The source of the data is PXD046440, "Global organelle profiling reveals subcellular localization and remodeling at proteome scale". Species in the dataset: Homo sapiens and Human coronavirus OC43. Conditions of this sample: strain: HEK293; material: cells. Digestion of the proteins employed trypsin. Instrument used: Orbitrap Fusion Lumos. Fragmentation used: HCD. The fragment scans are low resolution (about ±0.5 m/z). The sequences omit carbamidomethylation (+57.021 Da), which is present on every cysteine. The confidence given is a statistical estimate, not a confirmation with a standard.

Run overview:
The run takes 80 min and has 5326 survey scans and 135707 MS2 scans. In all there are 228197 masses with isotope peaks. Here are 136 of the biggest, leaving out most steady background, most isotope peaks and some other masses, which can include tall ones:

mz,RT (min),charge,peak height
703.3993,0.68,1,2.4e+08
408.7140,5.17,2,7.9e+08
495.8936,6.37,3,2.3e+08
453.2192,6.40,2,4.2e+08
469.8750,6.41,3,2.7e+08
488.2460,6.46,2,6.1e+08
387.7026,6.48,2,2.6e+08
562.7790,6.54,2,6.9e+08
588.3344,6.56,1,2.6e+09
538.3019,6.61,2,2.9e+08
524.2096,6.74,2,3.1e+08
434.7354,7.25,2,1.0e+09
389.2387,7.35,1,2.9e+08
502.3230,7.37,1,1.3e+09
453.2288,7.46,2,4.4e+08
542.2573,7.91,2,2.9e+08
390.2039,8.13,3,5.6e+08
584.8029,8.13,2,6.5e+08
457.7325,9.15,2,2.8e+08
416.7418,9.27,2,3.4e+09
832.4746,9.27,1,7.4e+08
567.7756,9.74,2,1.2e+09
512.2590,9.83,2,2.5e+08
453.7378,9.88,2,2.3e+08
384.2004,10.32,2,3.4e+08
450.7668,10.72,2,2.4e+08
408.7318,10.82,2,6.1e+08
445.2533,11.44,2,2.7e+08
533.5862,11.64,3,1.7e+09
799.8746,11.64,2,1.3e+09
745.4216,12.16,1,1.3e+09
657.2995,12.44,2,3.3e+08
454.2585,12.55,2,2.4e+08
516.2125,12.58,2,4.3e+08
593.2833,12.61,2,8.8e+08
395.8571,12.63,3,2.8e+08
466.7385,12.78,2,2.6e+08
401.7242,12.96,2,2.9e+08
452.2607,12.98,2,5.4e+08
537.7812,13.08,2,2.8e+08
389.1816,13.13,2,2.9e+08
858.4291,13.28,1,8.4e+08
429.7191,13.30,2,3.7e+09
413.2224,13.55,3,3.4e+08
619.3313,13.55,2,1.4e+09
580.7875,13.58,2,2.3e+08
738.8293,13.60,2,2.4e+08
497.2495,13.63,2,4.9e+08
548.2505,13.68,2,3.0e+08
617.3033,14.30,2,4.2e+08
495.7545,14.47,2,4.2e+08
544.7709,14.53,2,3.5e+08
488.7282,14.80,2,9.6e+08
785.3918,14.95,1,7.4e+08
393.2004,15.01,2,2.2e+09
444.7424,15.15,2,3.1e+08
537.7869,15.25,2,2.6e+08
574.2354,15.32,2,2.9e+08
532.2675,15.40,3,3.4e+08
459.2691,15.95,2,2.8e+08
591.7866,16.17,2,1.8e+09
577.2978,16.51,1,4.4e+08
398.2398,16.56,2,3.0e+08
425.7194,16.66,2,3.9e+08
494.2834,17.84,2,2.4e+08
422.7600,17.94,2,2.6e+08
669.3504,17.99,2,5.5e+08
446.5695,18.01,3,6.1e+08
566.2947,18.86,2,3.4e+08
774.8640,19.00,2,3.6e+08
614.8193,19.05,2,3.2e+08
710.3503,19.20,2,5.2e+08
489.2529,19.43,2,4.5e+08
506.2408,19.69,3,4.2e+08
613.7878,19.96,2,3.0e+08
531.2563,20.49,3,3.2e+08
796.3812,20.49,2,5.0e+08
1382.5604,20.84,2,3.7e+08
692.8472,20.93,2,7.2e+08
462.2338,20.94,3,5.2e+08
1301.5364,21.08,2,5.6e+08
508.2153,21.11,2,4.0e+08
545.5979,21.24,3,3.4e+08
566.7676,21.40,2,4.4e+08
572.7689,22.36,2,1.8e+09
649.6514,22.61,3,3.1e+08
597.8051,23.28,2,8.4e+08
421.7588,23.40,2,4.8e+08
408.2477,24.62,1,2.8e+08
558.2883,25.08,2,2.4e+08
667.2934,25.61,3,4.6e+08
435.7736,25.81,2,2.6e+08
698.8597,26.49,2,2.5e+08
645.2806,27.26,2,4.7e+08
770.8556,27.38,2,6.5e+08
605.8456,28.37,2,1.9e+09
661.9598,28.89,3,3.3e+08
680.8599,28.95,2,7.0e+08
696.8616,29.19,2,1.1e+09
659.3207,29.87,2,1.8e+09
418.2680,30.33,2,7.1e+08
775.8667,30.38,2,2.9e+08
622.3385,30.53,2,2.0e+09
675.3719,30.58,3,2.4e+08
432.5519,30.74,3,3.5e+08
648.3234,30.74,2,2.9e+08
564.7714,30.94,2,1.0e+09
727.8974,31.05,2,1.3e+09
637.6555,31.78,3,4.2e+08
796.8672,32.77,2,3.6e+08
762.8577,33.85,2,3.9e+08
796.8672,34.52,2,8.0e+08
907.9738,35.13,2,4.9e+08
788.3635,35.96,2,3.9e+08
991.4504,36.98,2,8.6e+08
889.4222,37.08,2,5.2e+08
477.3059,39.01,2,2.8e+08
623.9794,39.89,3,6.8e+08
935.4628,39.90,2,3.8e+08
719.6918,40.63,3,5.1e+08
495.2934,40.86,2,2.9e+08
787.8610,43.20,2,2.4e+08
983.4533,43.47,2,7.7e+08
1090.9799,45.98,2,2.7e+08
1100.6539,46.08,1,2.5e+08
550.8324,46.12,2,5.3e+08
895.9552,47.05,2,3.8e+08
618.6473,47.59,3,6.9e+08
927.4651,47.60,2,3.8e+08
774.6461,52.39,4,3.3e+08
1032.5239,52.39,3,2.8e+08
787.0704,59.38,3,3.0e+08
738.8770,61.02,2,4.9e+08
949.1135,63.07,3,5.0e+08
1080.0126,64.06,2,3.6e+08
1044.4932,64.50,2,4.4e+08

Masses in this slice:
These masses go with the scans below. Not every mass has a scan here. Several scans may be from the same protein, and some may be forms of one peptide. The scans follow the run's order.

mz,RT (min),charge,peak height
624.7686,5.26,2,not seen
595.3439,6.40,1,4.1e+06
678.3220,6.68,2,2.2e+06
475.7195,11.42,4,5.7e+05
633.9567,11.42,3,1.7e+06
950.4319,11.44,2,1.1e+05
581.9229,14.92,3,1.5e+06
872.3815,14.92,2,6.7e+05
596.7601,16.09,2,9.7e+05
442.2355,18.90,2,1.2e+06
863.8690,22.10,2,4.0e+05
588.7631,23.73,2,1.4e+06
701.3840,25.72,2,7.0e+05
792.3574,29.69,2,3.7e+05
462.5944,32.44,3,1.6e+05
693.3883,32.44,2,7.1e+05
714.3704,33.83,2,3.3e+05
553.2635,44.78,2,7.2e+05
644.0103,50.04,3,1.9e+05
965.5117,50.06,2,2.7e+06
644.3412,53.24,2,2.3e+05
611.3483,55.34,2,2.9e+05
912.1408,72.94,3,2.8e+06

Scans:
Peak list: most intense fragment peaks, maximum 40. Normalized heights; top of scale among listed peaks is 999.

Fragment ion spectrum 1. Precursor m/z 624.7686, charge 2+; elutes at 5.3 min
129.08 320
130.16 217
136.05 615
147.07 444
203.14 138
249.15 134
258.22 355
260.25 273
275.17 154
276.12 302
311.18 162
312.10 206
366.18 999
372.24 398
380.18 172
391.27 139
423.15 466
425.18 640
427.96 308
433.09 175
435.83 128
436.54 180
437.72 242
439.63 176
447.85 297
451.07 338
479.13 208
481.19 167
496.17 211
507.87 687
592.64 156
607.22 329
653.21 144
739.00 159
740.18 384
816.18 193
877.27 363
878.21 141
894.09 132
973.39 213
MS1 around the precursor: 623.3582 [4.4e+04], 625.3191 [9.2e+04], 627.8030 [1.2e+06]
Candidates:
1. AYHHSFDDEK, probability 0.99
Marked peaks: 129.08 (y1-18); 136.05 (imm Y); 147.07 (y1); 276.12 (y2); 372.24 (b3); 391.27 (y3); 481.19 (a4); 507.87 (y8^2); 653.21 (y5); 740.18 (y6); 877.27 (y7); 878.21 (y7 isotope); 973.39 (b8)

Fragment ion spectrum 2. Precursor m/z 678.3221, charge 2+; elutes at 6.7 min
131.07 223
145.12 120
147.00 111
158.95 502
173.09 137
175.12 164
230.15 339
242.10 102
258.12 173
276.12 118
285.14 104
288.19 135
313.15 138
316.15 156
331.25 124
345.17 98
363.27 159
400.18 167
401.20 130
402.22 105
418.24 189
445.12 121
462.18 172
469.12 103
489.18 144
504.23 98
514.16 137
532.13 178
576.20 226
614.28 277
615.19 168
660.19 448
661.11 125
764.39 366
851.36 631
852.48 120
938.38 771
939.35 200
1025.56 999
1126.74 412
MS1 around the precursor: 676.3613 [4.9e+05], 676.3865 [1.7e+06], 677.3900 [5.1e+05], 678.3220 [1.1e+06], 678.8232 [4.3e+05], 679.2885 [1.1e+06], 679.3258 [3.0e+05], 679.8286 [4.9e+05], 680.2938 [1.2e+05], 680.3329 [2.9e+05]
Candidates:
1. SAATSSSSTSAGSVR, probability 0.99
Marked peaks: 131.07 (a2); 158.95 (b2); 175.12 (y1); 230.15 (b3); 313.15 (b4-18); 331.25 (b4); 400.18 (b5-18 or y4-18); 418.24 (y4 or b5); 489.18 (y5); 576.20 (y6); 764.39 (y8); 851.36 (y9); 852.48 (y9 isotope); 938.38 (y10 or b11); 1025.56 (y11); 1126.74 (y12)

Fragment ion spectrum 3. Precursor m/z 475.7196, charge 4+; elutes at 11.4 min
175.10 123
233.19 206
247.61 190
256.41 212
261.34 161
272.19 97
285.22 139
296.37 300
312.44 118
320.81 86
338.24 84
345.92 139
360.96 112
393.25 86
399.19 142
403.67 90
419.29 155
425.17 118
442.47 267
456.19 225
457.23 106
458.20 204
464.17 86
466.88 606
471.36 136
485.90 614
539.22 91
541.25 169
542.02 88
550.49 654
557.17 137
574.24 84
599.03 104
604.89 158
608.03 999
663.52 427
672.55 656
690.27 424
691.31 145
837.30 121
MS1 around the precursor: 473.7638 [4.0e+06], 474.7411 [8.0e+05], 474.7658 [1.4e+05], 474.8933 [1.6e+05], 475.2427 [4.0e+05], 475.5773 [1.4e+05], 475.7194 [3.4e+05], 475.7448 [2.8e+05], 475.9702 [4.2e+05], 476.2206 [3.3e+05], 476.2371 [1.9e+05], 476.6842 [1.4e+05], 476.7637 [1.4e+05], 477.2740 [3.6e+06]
Candidates:
1. RQNGTEDESYEYRPR, probability 0.99
Marked peaks: 175.10 (y1); 272.19 (y2); 285.22 (b2); 296.37 (y4^2); 399.19 (b3); 456.19 (b4); 471.36 (precursor-18^4); 485.90 (y7^2); 539.22 (b5-18 or y13^3); 541.25 (y8-18^2); 550.49 (y8^2); 557.17 (b5); 608.03 (y9^2); 672.55 (y10^2)

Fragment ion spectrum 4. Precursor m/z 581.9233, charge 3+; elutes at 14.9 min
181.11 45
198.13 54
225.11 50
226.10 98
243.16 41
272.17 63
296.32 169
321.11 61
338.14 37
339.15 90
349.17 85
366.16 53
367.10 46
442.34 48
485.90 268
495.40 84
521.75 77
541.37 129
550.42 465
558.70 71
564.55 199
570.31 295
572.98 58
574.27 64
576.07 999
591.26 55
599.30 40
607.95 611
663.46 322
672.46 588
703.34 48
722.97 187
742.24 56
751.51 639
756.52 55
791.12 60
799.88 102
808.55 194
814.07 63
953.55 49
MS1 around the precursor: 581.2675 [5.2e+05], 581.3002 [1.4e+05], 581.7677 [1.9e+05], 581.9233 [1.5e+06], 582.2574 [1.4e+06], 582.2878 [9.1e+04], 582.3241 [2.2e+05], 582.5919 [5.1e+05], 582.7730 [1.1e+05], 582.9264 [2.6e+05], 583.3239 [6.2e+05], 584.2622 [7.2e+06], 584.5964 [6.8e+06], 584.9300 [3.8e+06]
Against scan 3, this peptide measures about 156.10 Da lighter. Shared peaks include that scan's y4^2, y7^2, y8^2, y9^2 and y10^2. Shifted by that mass: scan 3's b3 to 243.16 (b2 here).
Candidates:
1. QNGTEDESYEYRPR, probability 0.99
Marked peaks: 225.11 (b2-18); 226.10 (b2-17); 243.16 (b2); 296.32 (y4^2); 442.34 (y6^2); 485.90 (y7^2); 495.40 (y12-18^3); 541.37 (y8-18^2); 550.42 (y8^2); 574.27 (y4-17); 576.07 (precursor-18^3); 591.26 (y4); 607.95 (y9^2); 663.46 (y10-18^2); 672.46 (y10^2); 703.34 (y5-17); 722.97 (y11^2); 751.51 (y12^2); 808.55 (y13^2)

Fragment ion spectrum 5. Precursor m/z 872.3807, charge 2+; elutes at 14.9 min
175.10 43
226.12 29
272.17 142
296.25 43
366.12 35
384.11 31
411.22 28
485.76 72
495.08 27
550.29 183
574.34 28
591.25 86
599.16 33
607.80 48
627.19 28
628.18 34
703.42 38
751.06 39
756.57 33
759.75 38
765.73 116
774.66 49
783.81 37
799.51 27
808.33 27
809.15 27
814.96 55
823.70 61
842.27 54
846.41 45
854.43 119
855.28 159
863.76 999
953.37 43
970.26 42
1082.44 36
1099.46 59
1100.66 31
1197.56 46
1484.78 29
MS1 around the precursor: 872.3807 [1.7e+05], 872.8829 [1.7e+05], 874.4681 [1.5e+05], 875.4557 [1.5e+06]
The same neutral mass as scan 4, at another charge and at about the same time. The peaks in common include scan 4's y4, y7^2, y8^2, y9^2 and y13^2.
Candidates:
1. QNGTEDESYEYRPR, probability 0.99
Marked peaks: 175.10 (y1); 226.12 (b2-17); 272.17 (y2); 384.11 (b4-17); 411.22 (y3-17); 485.76 (y7^2); 550.29 (y8^2); 574.34 (y4-17); 591.25 (y4); 607.80 (y9^2); 627.19 (b6-18); 628.18 (b6-17); 703.42 (y5-17); 808.33 (y13^2); 863.76 (precursor-18^2); 953.37 (y7-17); 1082.44 (y8-17); 1099.46 (y8); 1100.66 (y8 isotope); 1197.56 (y9-17)

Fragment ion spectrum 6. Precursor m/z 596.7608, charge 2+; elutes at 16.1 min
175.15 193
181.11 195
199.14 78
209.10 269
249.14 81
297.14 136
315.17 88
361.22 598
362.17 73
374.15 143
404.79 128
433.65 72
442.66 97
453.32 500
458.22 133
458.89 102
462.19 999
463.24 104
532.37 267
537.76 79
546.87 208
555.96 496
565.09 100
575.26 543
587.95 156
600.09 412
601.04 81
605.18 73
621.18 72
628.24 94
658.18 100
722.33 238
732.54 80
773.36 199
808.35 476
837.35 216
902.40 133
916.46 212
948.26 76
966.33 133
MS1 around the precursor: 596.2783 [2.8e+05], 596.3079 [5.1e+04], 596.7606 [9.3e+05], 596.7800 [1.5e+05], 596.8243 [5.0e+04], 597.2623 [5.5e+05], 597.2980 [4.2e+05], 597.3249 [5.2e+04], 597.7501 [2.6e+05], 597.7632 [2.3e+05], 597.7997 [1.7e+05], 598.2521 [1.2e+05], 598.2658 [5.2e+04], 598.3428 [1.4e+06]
Candidates:
1. EPEDM(ox)ITGER, probability 0.99
Marked peaks: 175.15 (y1); 199.14 (a2); 209.10 (b2-18); 361.22 (y3); 362.17 (y3 isotope); 462.19 (y4); 463.24 (y4 isotope); 532.37 (y9^2); 575.26 (y5); 587.95 (precursor-18^2); 600.09 (b5-18); 601.04 (b5-18 isotope); 722.33 (y6); 837.35 (y7); 948.26 (y8-18); 966.33 (y8)

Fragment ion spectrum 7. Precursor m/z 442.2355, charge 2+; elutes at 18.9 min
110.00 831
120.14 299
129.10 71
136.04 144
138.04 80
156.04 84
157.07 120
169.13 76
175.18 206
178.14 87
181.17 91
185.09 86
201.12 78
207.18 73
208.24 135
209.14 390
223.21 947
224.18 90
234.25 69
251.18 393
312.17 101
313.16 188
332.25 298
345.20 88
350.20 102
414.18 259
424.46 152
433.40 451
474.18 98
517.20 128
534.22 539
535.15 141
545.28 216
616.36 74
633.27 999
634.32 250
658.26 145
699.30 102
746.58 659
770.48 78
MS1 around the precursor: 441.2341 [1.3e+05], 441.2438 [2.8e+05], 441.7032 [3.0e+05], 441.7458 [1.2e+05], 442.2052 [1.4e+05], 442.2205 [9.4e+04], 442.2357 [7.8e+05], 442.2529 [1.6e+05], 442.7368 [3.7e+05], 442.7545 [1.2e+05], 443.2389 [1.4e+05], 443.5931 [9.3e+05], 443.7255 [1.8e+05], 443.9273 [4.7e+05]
Candidates:
1. HIVPMMR, probability 0.99
Marked peaks: 157.07 (y1-18); 175.18 (y1); 223.21 (a2); 251.18 (b2); 332.25 (b3-18); 350.20 (b3); 433.40 (precursor-18^2); 517.20 (y4-17); 534.22 (y4); 535.15 (y4 isotope); 616.36 (y5-17); 633.27 (y5); 634.32 (y5 isotope); 746.58 (y6)

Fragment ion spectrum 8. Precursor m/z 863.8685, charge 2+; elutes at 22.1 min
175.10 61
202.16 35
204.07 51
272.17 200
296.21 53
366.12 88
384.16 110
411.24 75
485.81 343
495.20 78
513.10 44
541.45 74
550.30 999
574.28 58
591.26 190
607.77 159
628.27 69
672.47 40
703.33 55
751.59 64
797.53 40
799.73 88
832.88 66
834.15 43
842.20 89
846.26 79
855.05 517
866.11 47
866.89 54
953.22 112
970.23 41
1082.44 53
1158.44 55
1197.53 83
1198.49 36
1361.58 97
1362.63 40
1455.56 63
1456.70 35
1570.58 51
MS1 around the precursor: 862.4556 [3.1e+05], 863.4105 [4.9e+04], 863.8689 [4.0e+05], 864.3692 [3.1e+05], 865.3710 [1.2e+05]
Compared with scan 5, this peptide measures about 17.02 Da lighter. Recurring here: scan 5's y1, y2, y4, y7^2, y8^2 and y9^2.
Candidates:
1. (pyro)-QNGTEDESYEYRPR, probability 0.99
Marked peaks: 175.10 (y1); 272.17 (y2); 366.12 (b4-18); 384.16 (b4); 411.24 (y3-17); 485.81 (y7^2); 495.20 (b5-18); 513.10 (b5); 541.45 (y8-18^2); 550.30 (y8^2); 574.28 (y4-17); 591.26 (y4); 607.77 (y9^2); 628.27 (b6); 672.47 (y10^2); 703.33 (y5-17); 751.59 (y12^2); 855.05 (precursor-18^2); 1082.44 (y8-17); 1197.53 (y9-17); 1198.49 (y9-17 isotope); 1455.56 (b12); 1456.70 (b12 isotope)

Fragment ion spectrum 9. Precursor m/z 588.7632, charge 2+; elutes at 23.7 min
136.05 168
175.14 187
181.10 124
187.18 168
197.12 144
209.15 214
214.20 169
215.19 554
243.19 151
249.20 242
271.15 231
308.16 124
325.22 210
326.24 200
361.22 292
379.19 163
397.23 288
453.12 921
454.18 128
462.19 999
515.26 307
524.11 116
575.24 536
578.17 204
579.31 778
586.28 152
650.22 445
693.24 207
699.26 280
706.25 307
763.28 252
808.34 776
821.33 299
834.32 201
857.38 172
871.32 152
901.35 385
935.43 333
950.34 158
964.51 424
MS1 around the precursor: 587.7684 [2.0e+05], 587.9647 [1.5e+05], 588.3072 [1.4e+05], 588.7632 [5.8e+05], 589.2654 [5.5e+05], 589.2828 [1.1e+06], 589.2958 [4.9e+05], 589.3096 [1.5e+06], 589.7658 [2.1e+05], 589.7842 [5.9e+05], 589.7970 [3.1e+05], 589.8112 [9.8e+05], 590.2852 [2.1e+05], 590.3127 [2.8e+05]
Compared with scan 6, this peptide measures about 16.00 Da lighter. Recurring here: that scan's y1, y3, y4 and y5. Moved by the same mass, divided by the ion's charge: that scan's y6 to 706.25, y7 to 821.33, y8 to 950.34, y9^2 to 524.11.
Candidates:
1. EPEDMITGER, probability 0.99
Marked peaks: 175.14 (y1); 209.15 (b2-18); 361.22 (y3); 453.12 (b4-18); 454.18 (b4-18 isotope); 462.19 (y4); 524.11 (y9^2); 575.24 (y5); 579.31 (precursor-18^2); 706.25 (y6); 821.33 (y7); 950.34 (y8)

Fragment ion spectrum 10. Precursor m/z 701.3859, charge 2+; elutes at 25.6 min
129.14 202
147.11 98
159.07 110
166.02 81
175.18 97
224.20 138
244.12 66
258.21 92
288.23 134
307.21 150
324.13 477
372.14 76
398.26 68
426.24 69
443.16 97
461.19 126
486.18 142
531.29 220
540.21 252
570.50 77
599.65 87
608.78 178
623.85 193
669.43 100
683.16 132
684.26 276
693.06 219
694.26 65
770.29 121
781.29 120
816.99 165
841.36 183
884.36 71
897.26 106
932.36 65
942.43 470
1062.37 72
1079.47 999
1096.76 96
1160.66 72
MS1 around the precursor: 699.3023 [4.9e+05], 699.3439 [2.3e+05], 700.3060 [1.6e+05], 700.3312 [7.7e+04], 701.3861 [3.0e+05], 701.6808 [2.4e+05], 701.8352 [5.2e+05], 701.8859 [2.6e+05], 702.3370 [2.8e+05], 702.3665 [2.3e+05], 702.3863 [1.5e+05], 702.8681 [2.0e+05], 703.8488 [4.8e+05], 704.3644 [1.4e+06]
Candidates:
1. KIEVVM(ox)AEPLEK, probability 0.90
Marked peaks: 129.14 (y1-18); 147.11 (y1); 224.20 (b2-18); 258.21 (y2-18); 372.14 (y3-17); 486.18 (y4); 669.43 (y6-17); 770.29 (b7-17); 932.36 (y8); 1160.66 (y10)

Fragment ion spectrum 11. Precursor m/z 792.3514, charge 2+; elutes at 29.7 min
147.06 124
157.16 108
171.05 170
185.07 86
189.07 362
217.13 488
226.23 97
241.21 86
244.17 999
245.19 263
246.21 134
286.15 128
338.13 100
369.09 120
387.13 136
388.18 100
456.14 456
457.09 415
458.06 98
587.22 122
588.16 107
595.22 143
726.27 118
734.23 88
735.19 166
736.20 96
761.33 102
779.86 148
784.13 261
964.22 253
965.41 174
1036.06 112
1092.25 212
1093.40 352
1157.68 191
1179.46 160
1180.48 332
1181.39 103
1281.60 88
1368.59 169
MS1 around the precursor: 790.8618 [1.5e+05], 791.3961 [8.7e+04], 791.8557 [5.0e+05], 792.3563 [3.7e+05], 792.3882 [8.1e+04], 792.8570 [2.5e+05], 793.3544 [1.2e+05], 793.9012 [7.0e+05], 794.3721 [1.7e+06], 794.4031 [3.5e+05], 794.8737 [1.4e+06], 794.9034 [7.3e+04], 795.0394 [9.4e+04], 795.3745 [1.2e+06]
Candidates:
1. SESTSGATQ(deam)FMPDPK, probability 0.90
Marked peaks: 147.06 (y1); 189.07 (a2); 217.13 (b2); 226.23 (y2-18); 244.17 (y2); 286.15 (b3-18); 387.13 (b4-18); 456.14 (y4); 587.22 (y5); 734.23 (y6); 784.13 (precursor-17^2); 964.22 (y8); 965.41 (y8 isotope); 1092.25 (y10); 1179.46 (y11)

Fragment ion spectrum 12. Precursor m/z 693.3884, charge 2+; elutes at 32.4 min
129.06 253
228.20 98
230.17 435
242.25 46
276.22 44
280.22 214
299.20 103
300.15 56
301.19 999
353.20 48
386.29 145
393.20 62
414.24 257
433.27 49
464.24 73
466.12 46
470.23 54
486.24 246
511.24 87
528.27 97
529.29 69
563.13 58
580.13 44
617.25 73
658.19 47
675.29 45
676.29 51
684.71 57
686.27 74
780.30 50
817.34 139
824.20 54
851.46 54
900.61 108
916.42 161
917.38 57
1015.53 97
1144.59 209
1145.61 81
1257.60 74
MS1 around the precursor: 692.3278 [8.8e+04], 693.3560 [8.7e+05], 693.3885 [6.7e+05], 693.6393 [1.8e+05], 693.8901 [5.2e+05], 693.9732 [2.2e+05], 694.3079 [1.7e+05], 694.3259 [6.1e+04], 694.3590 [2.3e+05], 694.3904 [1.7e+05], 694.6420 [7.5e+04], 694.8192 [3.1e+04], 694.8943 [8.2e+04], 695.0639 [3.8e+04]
Compared with scan 10, this peptide measures about 15.99 Da lighter. Shared peaks include scan 10's y4. Moved by the same mass: scan 10's y8 to 916.42, y10 to 1144.59.
Candidates:
1. KIEVVMAEPLEK, probability 0.99
Marked peaks: 129.06 (y1-18); 242.25 (b2); 276.22 (y2); 353.20 (b3-18); 386.29 (b7^2); 470.23 (b4); 486.24 (y4); 686.27 (y6); 817.34 (y7); 900.61 (b8); 916.42 (y8); 917.38 (y8 isotope); 1015.53 (y9); 1144.59 (y10); 1145.61 (y10 isotope); 1257.60 (y11)

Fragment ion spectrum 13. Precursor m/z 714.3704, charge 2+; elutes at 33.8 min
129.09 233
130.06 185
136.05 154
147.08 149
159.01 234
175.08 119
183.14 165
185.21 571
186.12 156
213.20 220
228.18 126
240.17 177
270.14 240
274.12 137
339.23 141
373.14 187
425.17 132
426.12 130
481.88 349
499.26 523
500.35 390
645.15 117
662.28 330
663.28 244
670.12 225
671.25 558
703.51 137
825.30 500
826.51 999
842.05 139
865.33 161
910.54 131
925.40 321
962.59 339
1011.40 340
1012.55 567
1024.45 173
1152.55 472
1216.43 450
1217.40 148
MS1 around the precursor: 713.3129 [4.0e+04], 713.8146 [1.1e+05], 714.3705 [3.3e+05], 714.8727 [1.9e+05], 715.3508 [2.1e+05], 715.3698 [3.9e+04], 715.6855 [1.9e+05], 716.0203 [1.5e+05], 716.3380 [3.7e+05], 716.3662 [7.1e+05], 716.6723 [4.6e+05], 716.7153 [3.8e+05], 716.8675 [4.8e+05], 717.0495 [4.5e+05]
Candidates:
1. VIGM(ox)SVYYPQVR, probability 0.99
Marked peaks: 136.05 (imm Y); 175.08 (y1); 185.21 (a2); 213.20 (b2); 270.14 (b3); 274.12 (y2); 499.26 (y4); 645.15 (y5-17); 662.28 (y5); 825.30 (y6); 1011.40 (y8)

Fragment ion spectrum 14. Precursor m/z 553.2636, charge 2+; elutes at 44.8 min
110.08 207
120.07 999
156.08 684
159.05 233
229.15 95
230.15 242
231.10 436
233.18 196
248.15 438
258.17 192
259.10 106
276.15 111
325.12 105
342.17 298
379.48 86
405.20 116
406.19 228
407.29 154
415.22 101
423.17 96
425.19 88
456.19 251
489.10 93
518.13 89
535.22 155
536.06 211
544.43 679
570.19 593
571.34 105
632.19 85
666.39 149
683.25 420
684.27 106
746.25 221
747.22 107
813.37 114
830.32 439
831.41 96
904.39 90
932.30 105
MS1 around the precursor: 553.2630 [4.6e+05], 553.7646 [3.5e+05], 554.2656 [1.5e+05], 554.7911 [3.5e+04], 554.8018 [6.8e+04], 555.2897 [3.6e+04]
Candidates:
1. QFFLNNWH, probability 0.99
Marked peaks: 110.08 (imm H); 120.07 (imm F); 156.08 (y1); 159.05 (imm W); 248.15 (a2); 258.17 (b2-18); 276.15 (b2); 325.12 (y2-17); 342.17 (y2); 405.20 (b3-18); 406.19 (b3-17); 423.17 (b3); 456.19 (y3); 544.43 (precursor-18^2); 570.19 (y4); 571.34 (y4 isotope); 683.25 (y5); 684.27 (y5 isotope); 746.25 (b6-18); 747.22 (b6-18 isotope); 813.37 (y6-17); 830.32 (y6); 831.41 (y6 isotope)

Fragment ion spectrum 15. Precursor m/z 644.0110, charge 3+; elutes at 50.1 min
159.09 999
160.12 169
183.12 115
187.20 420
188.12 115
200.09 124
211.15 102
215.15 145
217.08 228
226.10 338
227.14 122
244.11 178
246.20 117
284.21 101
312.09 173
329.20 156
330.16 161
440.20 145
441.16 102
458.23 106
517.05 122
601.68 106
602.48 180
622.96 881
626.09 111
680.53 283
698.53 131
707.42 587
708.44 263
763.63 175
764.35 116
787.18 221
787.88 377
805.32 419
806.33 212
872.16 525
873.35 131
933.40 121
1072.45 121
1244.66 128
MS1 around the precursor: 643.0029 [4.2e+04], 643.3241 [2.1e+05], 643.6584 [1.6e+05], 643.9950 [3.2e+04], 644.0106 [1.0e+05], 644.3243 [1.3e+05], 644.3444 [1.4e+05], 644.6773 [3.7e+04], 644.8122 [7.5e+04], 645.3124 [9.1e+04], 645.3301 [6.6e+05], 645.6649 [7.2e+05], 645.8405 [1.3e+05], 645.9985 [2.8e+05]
Candidates:
1. (ac)-SNITIDPDVKPGEYVIK, probability 0.99
Marked peaks: 226.10 (b2-18); 244.11 (b2); 312.09 (y8^3); 329.20 (a3); 440.20 (b4-18); 458.23 (b4); 517.05 (y9^2); 622.96 (y11^2); 680.53 (y12^2); 787.88 (y14^2); 805.32 (y7); 806.33 (y7 isotope); 933.40 (y8); 1244.66 (y11)

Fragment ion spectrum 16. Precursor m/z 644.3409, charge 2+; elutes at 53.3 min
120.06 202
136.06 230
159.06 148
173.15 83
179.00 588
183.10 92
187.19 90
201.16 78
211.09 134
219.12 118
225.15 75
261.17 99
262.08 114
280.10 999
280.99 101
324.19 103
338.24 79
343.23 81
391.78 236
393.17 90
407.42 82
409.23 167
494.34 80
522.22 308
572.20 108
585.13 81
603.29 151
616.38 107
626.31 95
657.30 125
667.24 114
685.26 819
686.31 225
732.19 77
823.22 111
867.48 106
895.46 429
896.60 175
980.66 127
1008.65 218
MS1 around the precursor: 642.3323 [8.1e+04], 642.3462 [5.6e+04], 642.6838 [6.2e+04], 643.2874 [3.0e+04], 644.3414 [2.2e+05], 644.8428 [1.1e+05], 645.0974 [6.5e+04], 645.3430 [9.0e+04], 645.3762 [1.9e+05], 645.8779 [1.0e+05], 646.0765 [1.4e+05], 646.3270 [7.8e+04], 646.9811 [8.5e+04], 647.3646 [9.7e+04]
Candidates:
1. HSLALYPLITC, probability 0.99
Marked peaks: 136.06 (imm Y); 179.00 (y1); 225.15 (b2); 262.08 (y2-18); 280.10 (y2); 338.24 (b3); 343.23 (b6^2); 391.78 (b7^2); 393.17 (y3); 409.23 (b4); 522.22 (b5); 603.29 (y5); 657.30 (a6); 667.24 (b6-18); 685.26 (b6); 686.31 (b6 isotope); 867.48 (a8); 895.46 (b8); 896.60 (b8 isotope); 1008.65 (b9)

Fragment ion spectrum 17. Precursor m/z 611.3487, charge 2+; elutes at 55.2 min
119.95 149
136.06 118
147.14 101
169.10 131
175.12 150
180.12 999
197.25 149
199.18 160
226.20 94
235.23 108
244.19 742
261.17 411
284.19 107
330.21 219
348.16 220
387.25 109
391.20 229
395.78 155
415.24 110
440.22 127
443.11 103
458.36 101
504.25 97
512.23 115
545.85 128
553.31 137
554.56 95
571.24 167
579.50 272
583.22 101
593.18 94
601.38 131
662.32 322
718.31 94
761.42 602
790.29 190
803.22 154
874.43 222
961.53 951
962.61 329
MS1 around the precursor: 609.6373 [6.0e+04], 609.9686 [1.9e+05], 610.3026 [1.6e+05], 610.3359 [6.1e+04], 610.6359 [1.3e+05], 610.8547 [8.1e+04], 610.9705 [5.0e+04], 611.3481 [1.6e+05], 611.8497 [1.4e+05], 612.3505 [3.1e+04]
Candidates:
1. LM(ox)SIVSALFPK, probability 0.99
Marked peaks: 119.95 (imm F); 147.14 (y1); 226.20 (y2-18); 244.19 (y2); 261.17 (b2); 330.21 (b3-18); 348.16 (b3); 391.20 (y3); 443.11 (b4-18); 504.25 (y4); 662.32 (y6); 718.31 (b7); 761.42 (y7); 874.43 (y8); 961.53 (y9); 962.61 (y9 isotope)

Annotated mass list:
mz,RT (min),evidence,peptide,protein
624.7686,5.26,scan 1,AYHHSFDDEK,YTHDC2
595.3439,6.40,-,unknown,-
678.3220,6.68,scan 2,SAATSSSSTSAGSVR,FRYL
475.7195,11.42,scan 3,RQNGTEDESYEYRPR,FRYL
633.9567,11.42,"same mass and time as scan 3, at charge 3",RQNGTEDESYEYRPR,FRYL
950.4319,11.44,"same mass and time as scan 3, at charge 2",RQNGTEDESYEYRPR,FRYL
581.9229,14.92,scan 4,QNGTEDESYEYRPR,FRYL
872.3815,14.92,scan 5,QNGTEDESYEYRPR,FRYL
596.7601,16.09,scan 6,EPEDM(ox)ITGER,FRYL (or a close relative)
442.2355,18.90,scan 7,HIVPMMR,FRYL
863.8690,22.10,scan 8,(pyro)-QNGTEDESYEYRPR,FRYL
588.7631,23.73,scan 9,EPEDMITGER,FRYL (or a close relative)
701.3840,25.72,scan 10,KIEVVM(ox)AEPLEK,FRYL
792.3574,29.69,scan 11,SESTSGATQ(deam)FMPDPK,APOOL
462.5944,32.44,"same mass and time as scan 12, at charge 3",KIEVVMAEPLEK,FRYL
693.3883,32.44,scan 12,KIEVVMAEPLEK,FRYL
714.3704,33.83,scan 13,VIGM(ox)SVYYPQVR,FRYL
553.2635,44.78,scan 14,QFFLNNWH,FRYL
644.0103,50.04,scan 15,(ac)-SNITIDPDVKPGEYVIK,FRYL
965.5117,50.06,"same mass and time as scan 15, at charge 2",(ac)-SNITIDPDVKPGEYVIK,FRYL
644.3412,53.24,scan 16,HSLALYPLITC,FRYL
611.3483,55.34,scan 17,LM(ox)SIVSALFPK,FRYL
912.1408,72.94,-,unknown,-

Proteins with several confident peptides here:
- Scans 2, 3, 4, 5, 6, 7, 8, 9, 10, 12, 13, 14, 15, 16 and 17: 11 peptides of Protein furry homolog-like (FRYL, O94915). These scans cover residues 2-18, 31-42, 84-98, 309-319, 327-334, 382-392, 501-512, 541-550, 873-887 and 920-926 of its 3013 residues. 1 of the peptides could also come from a close relative.